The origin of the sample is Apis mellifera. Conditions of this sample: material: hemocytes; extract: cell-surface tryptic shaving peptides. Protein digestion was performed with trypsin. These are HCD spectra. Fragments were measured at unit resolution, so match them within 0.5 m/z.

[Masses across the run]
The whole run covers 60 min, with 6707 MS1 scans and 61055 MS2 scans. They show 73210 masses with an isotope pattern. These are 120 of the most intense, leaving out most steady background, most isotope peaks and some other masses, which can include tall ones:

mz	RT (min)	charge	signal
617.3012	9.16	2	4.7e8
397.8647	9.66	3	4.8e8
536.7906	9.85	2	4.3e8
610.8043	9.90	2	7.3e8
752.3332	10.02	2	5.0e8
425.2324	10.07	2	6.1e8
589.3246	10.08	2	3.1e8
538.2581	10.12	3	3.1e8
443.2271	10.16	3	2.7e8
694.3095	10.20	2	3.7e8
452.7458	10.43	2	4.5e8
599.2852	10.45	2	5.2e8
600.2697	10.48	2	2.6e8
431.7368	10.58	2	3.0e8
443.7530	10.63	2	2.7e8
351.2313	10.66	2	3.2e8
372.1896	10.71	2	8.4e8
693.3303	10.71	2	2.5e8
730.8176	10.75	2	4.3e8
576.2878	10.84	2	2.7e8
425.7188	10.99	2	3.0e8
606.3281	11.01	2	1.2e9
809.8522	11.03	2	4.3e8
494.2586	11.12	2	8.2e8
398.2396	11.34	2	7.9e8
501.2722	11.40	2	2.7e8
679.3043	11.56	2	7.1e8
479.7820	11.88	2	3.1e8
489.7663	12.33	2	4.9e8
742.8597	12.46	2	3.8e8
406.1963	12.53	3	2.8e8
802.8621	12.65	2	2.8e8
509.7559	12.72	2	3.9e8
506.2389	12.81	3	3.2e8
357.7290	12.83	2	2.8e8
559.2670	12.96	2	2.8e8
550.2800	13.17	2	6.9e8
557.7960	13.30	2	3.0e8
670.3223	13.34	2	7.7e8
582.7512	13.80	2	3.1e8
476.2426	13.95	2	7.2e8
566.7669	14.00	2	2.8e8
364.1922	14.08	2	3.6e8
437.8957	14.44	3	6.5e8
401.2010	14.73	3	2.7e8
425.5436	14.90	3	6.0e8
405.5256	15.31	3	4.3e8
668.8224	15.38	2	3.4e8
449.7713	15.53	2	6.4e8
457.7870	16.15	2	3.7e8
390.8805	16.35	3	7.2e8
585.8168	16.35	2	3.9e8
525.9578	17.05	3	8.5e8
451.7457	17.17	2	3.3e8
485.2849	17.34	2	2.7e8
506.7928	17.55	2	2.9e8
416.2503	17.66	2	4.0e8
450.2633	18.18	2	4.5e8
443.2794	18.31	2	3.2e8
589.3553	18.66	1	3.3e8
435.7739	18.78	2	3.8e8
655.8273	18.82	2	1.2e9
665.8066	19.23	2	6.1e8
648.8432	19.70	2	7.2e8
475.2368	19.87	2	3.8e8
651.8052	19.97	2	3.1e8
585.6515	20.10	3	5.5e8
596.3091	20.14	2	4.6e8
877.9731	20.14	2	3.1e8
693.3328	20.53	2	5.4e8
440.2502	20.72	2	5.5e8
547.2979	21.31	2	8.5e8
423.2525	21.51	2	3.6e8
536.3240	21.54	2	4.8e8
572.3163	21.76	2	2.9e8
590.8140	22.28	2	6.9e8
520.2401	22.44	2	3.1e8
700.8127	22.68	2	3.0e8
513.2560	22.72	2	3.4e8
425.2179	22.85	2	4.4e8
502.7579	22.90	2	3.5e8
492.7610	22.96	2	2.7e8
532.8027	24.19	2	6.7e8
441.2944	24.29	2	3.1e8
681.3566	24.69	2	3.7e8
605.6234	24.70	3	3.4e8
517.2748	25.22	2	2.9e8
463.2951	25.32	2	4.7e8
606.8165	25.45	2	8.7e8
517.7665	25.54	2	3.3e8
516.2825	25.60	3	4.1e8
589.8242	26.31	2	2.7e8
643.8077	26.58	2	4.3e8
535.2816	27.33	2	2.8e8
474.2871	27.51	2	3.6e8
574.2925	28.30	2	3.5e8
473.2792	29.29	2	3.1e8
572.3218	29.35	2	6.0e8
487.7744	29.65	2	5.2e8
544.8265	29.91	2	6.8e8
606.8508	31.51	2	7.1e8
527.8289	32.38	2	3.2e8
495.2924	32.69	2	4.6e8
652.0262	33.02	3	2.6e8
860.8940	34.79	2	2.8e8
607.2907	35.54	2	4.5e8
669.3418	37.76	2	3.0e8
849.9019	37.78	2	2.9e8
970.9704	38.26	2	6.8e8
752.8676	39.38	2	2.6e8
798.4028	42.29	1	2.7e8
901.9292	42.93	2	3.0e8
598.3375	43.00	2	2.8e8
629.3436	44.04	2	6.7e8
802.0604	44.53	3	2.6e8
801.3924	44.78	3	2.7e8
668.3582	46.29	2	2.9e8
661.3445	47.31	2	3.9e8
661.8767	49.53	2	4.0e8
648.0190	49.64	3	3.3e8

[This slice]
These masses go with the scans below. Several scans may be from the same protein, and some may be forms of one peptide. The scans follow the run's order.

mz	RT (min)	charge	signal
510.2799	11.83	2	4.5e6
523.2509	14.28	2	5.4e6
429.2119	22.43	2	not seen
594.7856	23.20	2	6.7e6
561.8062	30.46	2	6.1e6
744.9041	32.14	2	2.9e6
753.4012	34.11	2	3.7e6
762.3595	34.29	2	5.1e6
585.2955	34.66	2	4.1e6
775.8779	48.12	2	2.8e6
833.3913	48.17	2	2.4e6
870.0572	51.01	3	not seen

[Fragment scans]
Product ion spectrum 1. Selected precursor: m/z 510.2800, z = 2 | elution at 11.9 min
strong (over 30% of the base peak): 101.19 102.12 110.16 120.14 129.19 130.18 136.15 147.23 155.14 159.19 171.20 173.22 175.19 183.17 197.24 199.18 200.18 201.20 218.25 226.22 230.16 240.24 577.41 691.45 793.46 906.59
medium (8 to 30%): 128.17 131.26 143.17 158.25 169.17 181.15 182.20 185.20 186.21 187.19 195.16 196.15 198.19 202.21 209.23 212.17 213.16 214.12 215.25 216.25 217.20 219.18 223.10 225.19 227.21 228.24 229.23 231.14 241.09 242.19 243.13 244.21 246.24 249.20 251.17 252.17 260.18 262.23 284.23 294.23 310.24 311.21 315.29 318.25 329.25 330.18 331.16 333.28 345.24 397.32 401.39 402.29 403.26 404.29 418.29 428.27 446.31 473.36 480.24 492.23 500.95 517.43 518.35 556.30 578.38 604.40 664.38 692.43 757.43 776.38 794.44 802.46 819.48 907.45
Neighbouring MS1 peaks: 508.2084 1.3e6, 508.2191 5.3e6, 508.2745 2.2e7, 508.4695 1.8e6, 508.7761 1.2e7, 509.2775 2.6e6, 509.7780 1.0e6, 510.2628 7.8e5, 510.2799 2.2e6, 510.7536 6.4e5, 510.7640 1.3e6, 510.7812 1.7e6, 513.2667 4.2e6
Candidates:
1. VTQSMAGVVK (very strong)
Protein: Chromatin modifying protein 1 (Chmp1, A0A7M6UGK3)
Peak identities: y1-H2O = 129.19 | y1 = 147.23 | a2 = 173.22 | b2-H2O = 183.17 | b2 = 201.20 | y2 = 246.24 | b3-H2O = 311.21 | b3 = 329.25 | y3 = 345.24 | y4 = 402.29 | y5 = 473.36 | y6 = 604.40 | y7 = 691.45 | y7 isotope = 692.43 | b8-NH3 = 757.43 | y8 = 819.48

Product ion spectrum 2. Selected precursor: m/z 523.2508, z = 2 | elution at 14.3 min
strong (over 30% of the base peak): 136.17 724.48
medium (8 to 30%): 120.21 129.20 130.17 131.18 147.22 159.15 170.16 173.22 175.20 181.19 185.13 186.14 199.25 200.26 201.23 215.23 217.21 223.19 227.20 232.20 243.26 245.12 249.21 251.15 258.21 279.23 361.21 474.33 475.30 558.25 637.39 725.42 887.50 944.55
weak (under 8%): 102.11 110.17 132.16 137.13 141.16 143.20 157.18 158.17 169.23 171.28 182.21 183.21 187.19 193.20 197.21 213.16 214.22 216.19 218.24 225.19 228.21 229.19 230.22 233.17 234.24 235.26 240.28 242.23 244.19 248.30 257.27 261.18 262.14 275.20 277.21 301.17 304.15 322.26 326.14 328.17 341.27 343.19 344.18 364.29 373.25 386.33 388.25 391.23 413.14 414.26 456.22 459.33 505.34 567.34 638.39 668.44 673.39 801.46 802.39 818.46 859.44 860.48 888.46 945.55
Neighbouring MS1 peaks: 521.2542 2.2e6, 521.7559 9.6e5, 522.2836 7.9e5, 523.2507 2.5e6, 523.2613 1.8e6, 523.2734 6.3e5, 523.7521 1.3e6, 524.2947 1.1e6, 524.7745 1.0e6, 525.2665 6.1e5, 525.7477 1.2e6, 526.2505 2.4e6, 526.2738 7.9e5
Candidates:
1. TGYSYLEGR (very strong)
Protein: Cytochrome b5-related protein (LOC413264, A0A7M7MLX6)
Peak identities: immonium Y = 136.17 | b2-H2O = 141.16 | y1-H2O = 157.18 | b2 = 159.15 | y1 = 175.20 | y2-H2O = 214.22 | y2-NH3 = 215.23 | y2 = 232.20 | b3-H2O = 304.15 | b3 = 322.26 | y3-H2O = 343.19 | y3 = 361.21 | b4-H2O = 391.23 | y4 = 474.33 | y4 isotope = 475.30 | y5 = 637.39 | y5 isotope = 638.39 | y6 = 724.48 | y6 isotope = 725.42 | y7 = 887.50 | y7 isotope = 888.46 | y8 = 944.55 | y8 isotope = 945.55

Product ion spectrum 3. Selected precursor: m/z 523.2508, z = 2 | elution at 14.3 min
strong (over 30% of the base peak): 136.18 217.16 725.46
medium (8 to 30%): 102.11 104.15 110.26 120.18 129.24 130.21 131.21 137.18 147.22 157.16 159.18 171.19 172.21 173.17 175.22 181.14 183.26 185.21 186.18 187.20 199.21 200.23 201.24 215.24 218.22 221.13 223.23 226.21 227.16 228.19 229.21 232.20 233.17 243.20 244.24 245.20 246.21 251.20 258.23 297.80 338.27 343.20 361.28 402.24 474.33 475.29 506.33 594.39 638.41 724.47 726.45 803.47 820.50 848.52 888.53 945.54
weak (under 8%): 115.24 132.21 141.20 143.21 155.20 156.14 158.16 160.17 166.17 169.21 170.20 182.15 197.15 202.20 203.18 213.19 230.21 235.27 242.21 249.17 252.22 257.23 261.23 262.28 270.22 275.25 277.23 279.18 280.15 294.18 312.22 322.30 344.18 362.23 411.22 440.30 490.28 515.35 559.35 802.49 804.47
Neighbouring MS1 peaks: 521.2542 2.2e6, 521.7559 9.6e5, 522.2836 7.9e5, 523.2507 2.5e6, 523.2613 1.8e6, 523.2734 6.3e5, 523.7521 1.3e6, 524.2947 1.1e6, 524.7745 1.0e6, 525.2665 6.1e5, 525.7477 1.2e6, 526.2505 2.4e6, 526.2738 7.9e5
Same precursor as scan 2 and at about the same time. Shared peaks include scan 2's b2, b3, y1, y2, y3, y4 and y6.
Candidates:
1. TGYSYLEGR (very strong)
Protein: Cytochrome b5-related protein (LOC413264, A0A7M7MLX6)
Peak identities: immonium Y = 136.18 | b2-H2O = 141.20 | y1-H2O = 157.16 | b2 = 159.18 | y1 = 175.22 | y2-NH3 = 215.24 | y2 = 232.20 | a3 = 294.18 | b3 = 322.30 | y3-H2O = 343.20 | y3 = 361.28 | y4 = 474.33 | y6 = 724.47

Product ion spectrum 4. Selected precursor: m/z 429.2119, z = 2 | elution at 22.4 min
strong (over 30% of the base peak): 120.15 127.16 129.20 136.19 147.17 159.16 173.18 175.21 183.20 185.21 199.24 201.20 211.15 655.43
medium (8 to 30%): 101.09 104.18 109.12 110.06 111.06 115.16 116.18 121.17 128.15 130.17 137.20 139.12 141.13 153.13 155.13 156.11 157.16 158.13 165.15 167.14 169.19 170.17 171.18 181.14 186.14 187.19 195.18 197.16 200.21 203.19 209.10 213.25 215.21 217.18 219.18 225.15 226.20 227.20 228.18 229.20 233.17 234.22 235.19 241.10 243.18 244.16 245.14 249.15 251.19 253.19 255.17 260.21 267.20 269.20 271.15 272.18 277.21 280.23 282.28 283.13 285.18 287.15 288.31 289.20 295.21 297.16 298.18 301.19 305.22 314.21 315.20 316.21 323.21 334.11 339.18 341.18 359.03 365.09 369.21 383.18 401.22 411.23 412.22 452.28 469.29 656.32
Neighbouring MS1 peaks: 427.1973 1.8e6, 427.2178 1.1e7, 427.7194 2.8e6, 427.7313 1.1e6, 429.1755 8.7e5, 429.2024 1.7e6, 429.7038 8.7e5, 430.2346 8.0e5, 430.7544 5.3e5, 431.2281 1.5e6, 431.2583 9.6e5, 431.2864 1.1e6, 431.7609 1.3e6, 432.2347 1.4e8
Candidates: unassigned

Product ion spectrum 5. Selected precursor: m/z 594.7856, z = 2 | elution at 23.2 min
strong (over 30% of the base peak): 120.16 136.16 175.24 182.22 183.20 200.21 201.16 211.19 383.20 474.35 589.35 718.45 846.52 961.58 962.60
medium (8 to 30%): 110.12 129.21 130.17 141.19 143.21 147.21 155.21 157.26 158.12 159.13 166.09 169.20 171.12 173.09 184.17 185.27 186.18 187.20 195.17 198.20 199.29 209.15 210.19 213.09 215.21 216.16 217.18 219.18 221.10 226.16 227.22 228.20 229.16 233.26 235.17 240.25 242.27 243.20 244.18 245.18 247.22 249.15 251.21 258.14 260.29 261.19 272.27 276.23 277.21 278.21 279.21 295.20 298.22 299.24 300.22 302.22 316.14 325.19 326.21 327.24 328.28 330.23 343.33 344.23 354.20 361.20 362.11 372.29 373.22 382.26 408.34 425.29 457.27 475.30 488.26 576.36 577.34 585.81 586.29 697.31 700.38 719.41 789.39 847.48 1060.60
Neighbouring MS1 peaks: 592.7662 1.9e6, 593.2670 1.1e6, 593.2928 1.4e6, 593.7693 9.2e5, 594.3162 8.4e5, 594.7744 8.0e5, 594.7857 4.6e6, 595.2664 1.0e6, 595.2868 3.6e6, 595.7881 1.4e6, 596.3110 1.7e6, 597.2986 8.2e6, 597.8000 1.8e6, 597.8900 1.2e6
Candidates:
1. QVDGAEDLWR (very strong)
Protein: Cytochrome b5-related protein (LOC413264, A0A7M7MLX6)
Peak identities: immonium W = 159.13 | y1 = 175.24 | a2 = 200.21 | b2-H2O = 210.19 | b2-NH3 = 211.19 | b2 = 228.20 | b3-H2O = 325.19 | b3-NH3 = 326.21 | b3 = 343.33 | y2-NH3 = 344.23 | y2 = 361.20 | a4 = 372.29 | b4-H2O = 382.26 | b4-NH3 = 383.20 | y3 = 474.35 | y3 isotope = 475.30 | prec-H2O²⁺ = 585.81 | y4 = 589.35 | y5 = 718.45 | y5 isotope = 719.41 | y6 = 789.39 | y7 = 846.52 | y7 isotope = 847.48 | y8 = 961.58 | y8 isotope = 962.60 | y9 = 1060.60

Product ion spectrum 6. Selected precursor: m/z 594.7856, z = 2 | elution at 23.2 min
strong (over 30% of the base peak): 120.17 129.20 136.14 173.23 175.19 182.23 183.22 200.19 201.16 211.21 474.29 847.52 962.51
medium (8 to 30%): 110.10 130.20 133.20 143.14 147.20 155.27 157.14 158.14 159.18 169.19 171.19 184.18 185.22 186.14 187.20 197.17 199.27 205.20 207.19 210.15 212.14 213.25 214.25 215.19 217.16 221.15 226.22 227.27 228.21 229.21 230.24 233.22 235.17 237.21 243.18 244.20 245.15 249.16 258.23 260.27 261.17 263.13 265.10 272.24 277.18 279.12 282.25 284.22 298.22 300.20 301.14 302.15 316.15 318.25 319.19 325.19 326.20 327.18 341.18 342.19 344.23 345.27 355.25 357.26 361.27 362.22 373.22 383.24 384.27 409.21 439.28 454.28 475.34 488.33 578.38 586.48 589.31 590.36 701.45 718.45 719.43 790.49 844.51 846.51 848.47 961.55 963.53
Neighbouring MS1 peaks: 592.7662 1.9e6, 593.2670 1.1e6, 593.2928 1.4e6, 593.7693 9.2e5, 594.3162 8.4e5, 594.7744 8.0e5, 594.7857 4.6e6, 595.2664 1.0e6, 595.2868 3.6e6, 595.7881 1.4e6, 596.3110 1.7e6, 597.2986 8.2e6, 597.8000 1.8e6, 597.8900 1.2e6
The same precursor as scan 5 and at about the same time. Recurring here: that scan's b2, y1, y2, y3, y4, y5, y7 and y8.
Candidates:
1. QVDGAEDLWR (very strong)
Protein: Cytochrome b5-related protein (LOC413264, A0A7M7MLX6)
Peak identities: y1-H2O = 157.14 | immonium W = 159.18 | y1 = 175.19 | a2 = 200.19 | b2-H2O = 210.15 | b2-NH3 = 211.21 | b2 = 228.21 | b3-H2O = 325.19 | b3-NH3 = 326.20 | y2 = 361.27 | b4-NH3 = 383.24 | y3 = 474.29 | y4 = 589.31 | y5 = 718.45 | y7 = 846.51 | y8 = 961.55

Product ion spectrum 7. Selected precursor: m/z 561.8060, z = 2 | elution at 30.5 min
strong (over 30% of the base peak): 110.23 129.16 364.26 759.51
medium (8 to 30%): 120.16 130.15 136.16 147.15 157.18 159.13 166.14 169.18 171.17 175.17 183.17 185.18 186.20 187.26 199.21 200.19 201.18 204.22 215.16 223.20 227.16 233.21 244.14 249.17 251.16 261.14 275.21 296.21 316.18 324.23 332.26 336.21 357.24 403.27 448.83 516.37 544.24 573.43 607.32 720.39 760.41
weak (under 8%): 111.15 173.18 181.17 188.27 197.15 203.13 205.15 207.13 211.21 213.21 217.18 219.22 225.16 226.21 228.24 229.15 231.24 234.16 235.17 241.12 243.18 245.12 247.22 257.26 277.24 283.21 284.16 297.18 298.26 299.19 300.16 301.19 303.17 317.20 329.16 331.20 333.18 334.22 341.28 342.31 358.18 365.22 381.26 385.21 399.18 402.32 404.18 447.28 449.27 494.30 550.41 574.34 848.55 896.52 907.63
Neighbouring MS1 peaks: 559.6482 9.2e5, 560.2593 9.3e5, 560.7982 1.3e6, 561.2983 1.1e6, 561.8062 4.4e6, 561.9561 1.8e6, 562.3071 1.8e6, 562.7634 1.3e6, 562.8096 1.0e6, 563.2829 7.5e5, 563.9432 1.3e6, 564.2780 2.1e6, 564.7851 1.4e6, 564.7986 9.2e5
Candidates:
1. (+42.01)-AIHWGIAGAGK (very strong)
Protein: Trans-1,2-dihydrobenzene-1,2-diol dehydrogenase (LOC412231, A0A7M7R7J4)
Peak identities: immonium H = 110.23 | y1-H2O = 129.16 | y1 = 147.15 | immonium W = 159.13 | y2-H2O = 186.20 | a2 = 199.21 | y2 = 204.22 | b2 = 227.16 | y3-H2O = 257.26 | y3 = 275.21 | y4 = 332.26 | a3 = 336.21 | b3 = 364.26 | b3 isotope = 365.22 | y5 = 403.27 | y5 isotope = 404.18 | y9²⁺ = 448.83 | y6 = 516.37 | b4 = 550.41 | y7 = 573.43 | y7 isotope = 574.34 | b5 = 607.32 | b6 = 720.39 | y8 = 759.51 | y8 isotope = 760.41 | b8 = 848.55 | y9 = 896.52

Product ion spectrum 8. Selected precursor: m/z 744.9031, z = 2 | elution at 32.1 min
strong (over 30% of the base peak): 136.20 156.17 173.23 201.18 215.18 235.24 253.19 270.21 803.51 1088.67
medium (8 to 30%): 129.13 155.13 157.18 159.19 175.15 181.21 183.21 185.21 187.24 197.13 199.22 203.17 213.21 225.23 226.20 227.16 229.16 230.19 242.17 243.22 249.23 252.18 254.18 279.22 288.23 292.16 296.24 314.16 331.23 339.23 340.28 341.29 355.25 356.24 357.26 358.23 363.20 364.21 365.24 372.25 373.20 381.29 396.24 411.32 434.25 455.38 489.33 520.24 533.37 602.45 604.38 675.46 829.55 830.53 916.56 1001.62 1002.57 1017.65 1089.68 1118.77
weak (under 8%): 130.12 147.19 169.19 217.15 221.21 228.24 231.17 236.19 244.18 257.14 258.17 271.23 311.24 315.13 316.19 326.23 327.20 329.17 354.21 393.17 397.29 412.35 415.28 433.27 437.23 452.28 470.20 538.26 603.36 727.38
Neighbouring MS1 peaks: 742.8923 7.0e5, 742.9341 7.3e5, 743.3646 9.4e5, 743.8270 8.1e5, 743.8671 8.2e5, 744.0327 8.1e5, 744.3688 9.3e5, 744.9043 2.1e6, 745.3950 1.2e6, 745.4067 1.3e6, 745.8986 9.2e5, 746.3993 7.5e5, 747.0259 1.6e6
Candidates:
1. LSSLSGDNILGTGVR (very strong)
Protein: Uncharacterized protein LOC726407 (LOC726407, A0A7M7FYB7)
Peak identities: a2 = 173.23 | y1 = 175.15 | b2-H2O = 183.21 | b2 = 201.18 | y2-NH3 = 257.14 | b3-H2O = 270.21 | b3 = 288.23 | y3 = 331.23 | b5-H2O = 470.20 | y5 = 489.33 | y6 = 602.45 | y6 isotope = 603.36 | y8 = 829.55 | y8 isotope = 830.53 | y10 = 1001.62 | y10 isotope = 1002.57 | y11 = 1088.67 | y11 isotope = 1089.68

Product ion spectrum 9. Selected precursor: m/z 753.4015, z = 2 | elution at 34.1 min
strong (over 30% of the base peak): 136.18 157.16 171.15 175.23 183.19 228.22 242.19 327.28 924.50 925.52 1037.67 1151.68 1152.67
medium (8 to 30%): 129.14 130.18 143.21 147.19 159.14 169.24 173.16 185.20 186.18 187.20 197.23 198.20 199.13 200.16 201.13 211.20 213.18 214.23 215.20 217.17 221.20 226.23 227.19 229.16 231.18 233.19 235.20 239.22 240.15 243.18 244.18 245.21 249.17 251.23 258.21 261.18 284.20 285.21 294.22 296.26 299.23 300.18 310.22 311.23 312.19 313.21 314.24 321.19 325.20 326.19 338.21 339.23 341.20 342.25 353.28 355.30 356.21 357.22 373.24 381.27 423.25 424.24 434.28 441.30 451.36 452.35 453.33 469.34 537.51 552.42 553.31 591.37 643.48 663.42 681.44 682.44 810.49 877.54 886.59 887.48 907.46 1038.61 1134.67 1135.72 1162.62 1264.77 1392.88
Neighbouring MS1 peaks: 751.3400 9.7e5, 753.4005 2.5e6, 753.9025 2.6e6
Candidates:
1. IGAININEETLYR (very strong)
Protein: TraB domain-containing protein (413724, A0A7M7M0V1)
Peak identities: immonium Y = 136.18 | a2 = 143.21 | y1-H2O = 157.16 | b2 = 171.15 | y1 = 175.23 | a3 = 214.23 | b3 = 242.19 | y2-NH3 = 321.19 | a4 = 327.28 | y2 = 338.21 | b4 = 355.30 | y3-NH3 = 434.28 | a5 = 441.30 | y3 or b5-H2O = 451.36 | b5-NH3 = 452.35 | b5 = 469.34 | y4 = 552.42 | y4 isotope = 553.31 | y5-H2O = 663.42 | y5 = 681.44 | y5 isotope = 682.44 | y6 = 810.49 | y7-NH3 = 907.46 | y7 = 924.50 | y7 isotope = 925.52 | y8 = 1037.67 | y9-NH3 = 1134.67 | y9-NH3 isotope = 1135.72 | y9 = 1151.68 | y9 isotope = 1152.67 | y10 = 1264.77 | y12 = 1392.88

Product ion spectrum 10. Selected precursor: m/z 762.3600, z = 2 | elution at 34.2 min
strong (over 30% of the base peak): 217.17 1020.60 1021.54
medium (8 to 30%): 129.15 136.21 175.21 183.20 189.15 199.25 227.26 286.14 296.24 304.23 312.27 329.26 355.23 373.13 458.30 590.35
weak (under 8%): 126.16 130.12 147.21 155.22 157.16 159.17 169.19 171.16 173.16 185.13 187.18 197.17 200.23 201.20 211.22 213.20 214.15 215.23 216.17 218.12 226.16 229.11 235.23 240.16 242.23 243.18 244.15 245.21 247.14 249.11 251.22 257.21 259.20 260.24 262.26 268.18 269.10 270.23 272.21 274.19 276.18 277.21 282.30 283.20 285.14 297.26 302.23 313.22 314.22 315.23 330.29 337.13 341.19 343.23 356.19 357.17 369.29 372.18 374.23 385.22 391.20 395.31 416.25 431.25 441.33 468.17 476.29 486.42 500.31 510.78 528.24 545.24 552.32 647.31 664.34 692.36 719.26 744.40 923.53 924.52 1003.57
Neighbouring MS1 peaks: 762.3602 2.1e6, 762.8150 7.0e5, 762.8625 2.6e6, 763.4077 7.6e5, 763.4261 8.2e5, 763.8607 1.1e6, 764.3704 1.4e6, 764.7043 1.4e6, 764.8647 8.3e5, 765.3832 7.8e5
Candidates:
1. SESSIPGFENFPGR (very strong)
Protein: Cytochrome b5-related protein (LOC413264, A0A7M7MLX6)
Peak identities: y1-H2O = 157.16 | y1 = 175.21 | a2 = 189.15 | b2-H2O = 199.25 | y2-NH3 = 215.23 | b2 = 217.17 | a3 = 276.18 | b3-H2O = 286.14 | b3 = 304.23 | y3-NH3 = 312.27 | y3 = 329.26 | b4-H2O = 373.13 | b4-H2O isotope = 374.23 | b4 = 391.20 | y4-H2O = 458.30 | y5 = 590.35 | y8 = 923.53 | y8 isotope = 924.52 | y9-NH3 = 1003.57 | y9 = 1020.60 | y9 isotope = 1021.54

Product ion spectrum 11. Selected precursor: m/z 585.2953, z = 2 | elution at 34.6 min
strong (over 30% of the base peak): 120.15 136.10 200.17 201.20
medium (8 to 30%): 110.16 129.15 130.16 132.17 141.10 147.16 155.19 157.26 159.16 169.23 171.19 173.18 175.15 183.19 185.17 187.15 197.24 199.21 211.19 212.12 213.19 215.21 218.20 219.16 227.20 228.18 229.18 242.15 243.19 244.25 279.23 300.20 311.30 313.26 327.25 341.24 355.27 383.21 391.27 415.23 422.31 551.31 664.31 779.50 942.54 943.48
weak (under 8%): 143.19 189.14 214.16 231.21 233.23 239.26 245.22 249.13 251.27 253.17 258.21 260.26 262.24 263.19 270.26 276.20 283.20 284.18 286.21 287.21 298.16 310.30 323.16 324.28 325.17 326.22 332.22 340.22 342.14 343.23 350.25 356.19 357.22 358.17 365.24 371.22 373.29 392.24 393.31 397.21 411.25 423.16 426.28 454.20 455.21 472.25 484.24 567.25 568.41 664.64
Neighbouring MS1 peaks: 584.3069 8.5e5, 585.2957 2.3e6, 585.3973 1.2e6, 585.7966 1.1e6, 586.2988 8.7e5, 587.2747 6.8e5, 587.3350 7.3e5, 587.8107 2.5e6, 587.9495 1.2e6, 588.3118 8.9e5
Candidates:
1. NLYDLEGFAK (very strong)
Protein: Cytochrome b5-related protein (LOC413264, A0A7M7MLX6)
Peak identities: immonium F = 120.15 | y1-H2O = 129.15 | immonium Y = 136.10 | y1 = 147.16 | a2 = 200.17 | b2-NH3 = 211.19 | y2 = 218.20 | b2 = 228.18 | y5²⁺ = 276.20 | y3 = 365.24 | b3-H2O = 373.29 | b3 = 391.27 | y4 = 422.31 | y4 isotope = 423.16 | y5 = 551.31 | y6 = 664.31 | y7 = 779.50 | y8 = 942.54 | y8 isotope = 943.48

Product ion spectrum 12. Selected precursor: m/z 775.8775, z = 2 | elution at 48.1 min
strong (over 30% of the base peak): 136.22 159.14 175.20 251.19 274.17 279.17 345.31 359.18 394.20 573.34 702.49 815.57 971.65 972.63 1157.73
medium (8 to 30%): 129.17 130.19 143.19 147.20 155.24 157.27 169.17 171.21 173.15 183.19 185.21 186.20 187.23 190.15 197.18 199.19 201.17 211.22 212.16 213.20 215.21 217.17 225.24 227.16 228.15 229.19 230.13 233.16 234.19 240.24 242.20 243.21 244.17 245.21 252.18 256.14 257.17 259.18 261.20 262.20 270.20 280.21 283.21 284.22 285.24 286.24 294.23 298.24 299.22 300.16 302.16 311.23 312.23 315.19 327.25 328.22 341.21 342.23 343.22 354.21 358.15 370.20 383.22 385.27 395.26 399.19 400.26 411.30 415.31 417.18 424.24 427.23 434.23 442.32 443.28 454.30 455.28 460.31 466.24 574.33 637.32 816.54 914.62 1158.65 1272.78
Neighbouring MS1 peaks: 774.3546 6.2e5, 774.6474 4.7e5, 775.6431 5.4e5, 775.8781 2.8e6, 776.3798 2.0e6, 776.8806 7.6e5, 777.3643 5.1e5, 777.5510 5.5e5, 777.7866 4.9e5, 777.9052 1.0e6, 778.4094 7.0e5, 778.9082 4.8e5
Candidates:
1. DYDWGVLELDAVR (very strong)
Protein: Cytochrome b5-related protein (LOC413264, A0A7M7MLX6)
Peak identities: immonium Y = 136.22 | immonium W = 159.14 | y1 = 175.20 | a2 = 251.19 | b2-H2O = 261.20 | y2 = 274.17 | b2 = 279.17 | y3-H2O = 327.25 | y3 = 345.31 | b3 = 394.20 | b3 isotope = 395.26 | y4-H2O = 442.32 | y4-NH3 = 443.28 | y4 = 460.31 | y5 = 573.34 | y5 isotope = 574.33 | b5 = 637.32 | y6 = 702.49 | y7 = 815.57 | y7 isotope = 816.54 | y8 = 914.62 | y9 = 971.65 | y9 isotope = 972.63 | y10 = 1157.73 | y10 isotope = 1158.65 | y11 = 1272.78

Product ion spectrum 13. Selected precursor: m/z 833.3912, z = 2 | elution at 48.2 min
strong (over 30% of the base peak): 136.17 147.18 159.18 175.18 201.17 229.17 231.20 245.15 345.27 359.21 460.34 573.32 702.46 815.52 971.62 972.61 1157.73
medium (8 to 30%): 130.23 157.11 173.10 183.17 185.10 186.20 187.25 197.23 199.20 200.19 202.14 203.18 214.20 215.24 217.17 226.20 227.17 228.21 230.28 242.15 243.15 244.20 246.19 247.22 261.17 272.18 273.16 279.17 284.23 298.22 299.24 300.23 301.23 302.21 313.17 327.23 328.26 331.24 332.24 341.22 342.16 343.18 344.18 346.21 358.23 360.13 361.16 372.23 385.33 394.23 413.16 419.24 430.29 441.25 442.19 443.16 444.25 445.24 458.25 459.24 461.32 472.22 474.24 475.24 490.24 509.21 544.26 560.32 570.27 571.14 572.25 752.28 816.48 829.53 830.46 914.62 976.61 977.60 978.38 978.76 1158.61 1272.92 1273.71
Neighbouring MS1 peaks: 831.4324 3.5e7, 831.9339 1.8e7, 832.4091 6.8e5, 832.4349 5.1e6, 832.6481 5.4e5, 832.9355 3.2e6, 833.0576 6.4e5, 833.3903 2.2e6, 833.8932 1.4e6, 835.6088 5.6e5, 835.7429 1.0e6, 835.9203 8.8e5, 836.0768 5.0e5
Against scan 12, the neutral mass is about 115.03 Da heavier. Recurring here: that scan's y3, y4, y5, y6, y7, y8, y9 and y10. Moved by the same mass: that scan's b2 to 394.23 (b3 here), b3 to 509.21 (b4 here), b5 to 752.28 (b6 here).
Candidates:
1. DDYDWGVLELDAVR (very strong)
Protein: Cytochrome b5-related protein (LOC413264, A0A7M7MLX6)
Peak identities: immonium Y = 136.17 | immonium W = 159.18 | y1 = 175.18 | a2 = 203.18 | b2 = 231.20 | y3-H2O = 327.23 | y3-NH3 = 328.26 | y3 = 345.27 | b3 = 394.23 | y4 = 460.34 | b4 = 509.21 | y5 = 573.32 | y6 = 702.46 | b6 = 752.28 | y7 = 815.52 | y7 isotope = 816.48 | y8 = 914.62 | y9 = 971.62 | y9 isotope = 972.61 | y10 = 1157.73 | y10 isotope = 1158.61

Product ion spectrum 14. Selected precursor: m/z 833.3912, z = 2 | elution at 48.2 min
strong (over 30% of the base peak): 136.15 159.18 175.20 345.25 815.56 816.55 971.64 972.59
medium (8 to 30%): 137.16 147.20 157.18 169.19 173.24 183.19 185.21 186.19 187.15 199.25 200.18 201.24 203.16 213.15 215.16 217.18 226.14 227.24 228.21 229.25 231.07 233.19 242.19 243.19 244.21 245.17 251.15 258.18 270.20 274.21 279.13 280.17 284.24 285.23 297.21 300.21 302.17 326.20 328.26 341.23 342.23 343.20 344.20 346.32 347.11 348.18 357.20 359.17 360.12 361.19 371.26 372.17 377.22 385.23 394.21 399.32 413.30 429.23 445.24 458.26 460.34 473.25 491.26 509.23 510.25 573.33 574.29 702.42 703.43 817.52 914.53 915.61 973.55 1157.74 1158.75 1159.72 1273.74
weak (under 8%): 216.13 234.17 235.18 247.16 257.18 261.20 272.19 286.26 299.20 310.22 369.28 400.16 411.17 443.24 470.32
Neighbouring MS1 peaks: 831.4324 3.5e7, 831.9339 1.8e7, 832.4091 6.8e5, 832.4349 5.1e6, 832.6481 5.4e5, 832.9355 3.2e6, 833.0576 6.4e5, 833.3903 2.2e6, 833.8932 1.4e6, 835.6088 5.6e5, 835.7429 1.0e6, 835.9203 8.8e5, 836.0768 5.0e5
The same precursor as scan 13 and at about the same time. Shared peaks include scan 13's y3, y4, y5, y6, y7, y8, y9 and y10.
Candidates:
1. DDYDWGVLELDAVR (very strong)
Protein: Cytochrome b5-related protein (LOC413264, A0A7M7MLX6)
Peak identities: immonium Y = 136.15 | y1-H2O = 157.18 | immonium W = 159.18 | y1 = 175.20 | a2 = 203.16 | b2-H2O = 213.15 | b2 = 231.07 | y2-NH3 = 257.18 | y2 = 274.21 | y3-NH3 = 328.26 | y3 = 345.25 | b3 = 394.21 | y4-NH3 = 443.24 | y4 = 460.34 | b4-H2O = 491.26 | b4 = 509.23 | y5 = 573.33 | y6 = 702.42 | y7 = 815.56 | y8 = 914.53 | y9 = 971.64 | y10 = 1157.74

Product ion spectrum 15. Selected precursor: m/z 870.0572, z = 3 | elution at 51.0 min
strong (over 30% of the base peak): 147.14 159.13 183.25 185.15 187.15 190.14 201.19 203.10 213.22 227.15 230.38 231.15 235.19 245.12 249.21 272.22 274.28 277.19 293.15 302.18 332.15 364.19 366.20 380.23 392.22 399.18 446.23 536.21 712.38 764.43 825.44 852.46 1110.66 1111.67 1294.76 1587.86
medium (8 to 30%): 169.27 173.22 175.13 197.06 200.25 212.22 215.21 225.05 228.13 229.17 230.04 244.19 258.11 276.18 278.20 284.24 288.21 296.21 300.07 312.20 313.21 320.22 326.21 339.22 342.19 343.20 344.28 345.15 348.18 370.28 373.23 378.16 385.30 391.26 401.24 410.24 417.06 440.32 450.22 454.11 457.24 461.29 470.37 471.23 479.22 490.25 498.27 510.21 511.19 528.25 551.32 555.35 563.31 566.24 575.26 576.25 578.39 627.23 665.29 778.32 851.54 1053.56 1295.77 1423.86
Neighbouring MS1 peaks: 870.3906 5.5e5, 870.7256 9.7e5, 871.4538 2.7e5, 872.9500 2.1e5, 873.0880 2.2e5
Candidates:
1. DDFEDGDEVYEAIGEVLHEVAEK (very strong)
Protein: ATP-binding cassette sub-family F member 3 isoform X1 (413652, A0A7M7R8X8)
Peak identities: y1 = 147.14 | a2 = 203.10 | b2 = 231.15 | y2-H2O = 258.11 | y2 = 276.18 | y5²⁺ = 288.21 | b3 = 378.16 | y4 = 446.23 | a4 = 479.22 | y5 = 575.26 | y6 = 712.38 | b14²⁺ = 778.32 | y7 = 825.44 | y9 = 1053.56 | y10 = 1110.66 | y10 isotope = 1111.67 | y12 = 1294.76 | y12 isotope = 1295.77 | y13 = 1423.86

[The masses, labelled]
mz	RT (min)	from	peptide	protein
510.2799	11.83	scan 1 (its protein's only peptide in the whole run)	VTQSMAGVVK	Chmp1 (rests on one peptide)
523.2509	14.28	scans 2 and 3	TGYSYLEGR	Cytochrome b5-related protein (A0A7M7MLX6)
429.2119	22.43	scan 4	unknown	-
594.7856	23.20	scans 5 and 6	QVDGAEDLWR	Cytochrome b5-related protein (A0A7M7MLX6)
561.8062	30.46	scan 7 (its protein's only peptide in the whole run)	(+42.01)-AIHWGIAGAGK	Trans-1,2-dihydrobenzene-1,2-diol dehydrogenase (A0A7M7R7J4) (rests on one peptide)
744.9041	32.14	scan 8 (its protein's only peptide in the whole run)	LSSLSGDNILGTGVR	Uncharacterized protein LOC726407 (A0A7M7FYB7) (rests on one peptide)
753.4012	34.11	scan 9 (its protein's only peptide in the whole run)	IGAININEETLYR	TraB domain-containing protein (A0A7M7M0V1) (rests on one peptide)
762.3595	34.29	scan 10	SESSIPGFENFPGR	Cytochrome b5-related protein (A0A7M7MLX6)
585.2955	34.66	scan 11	NLYDLEGFAK	Cytochrome b5-related protein (A0A7M7MLX6)
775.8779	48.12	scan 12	DYDWGVLELDAVR	Cytochrome b5-related protein (A0A7M7MLX6)
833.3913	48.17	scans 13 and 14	DDYDWGVLELDAVR	Cytochrome b5-related protein (A0A7M7MLX6)
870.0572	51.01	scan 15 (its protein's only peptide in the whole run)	DDFEDGDEVYEAIGEVLHEVAEK	ATP-binding cassette sub-family F member 3 isoform X1 (A0A7M7R8X8) (rests on one peptide)

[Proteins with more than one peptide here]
- Scans 2, 3, 5, 6, 10, 11, 12, 13 and 14: 6 peptides of Cytochrome b5-related protein (LOC413264, A0A7M7MLX6). These scans cover residues 4-17, 23-31, 33-42, 46-55 and 337-350 of its 427 residues.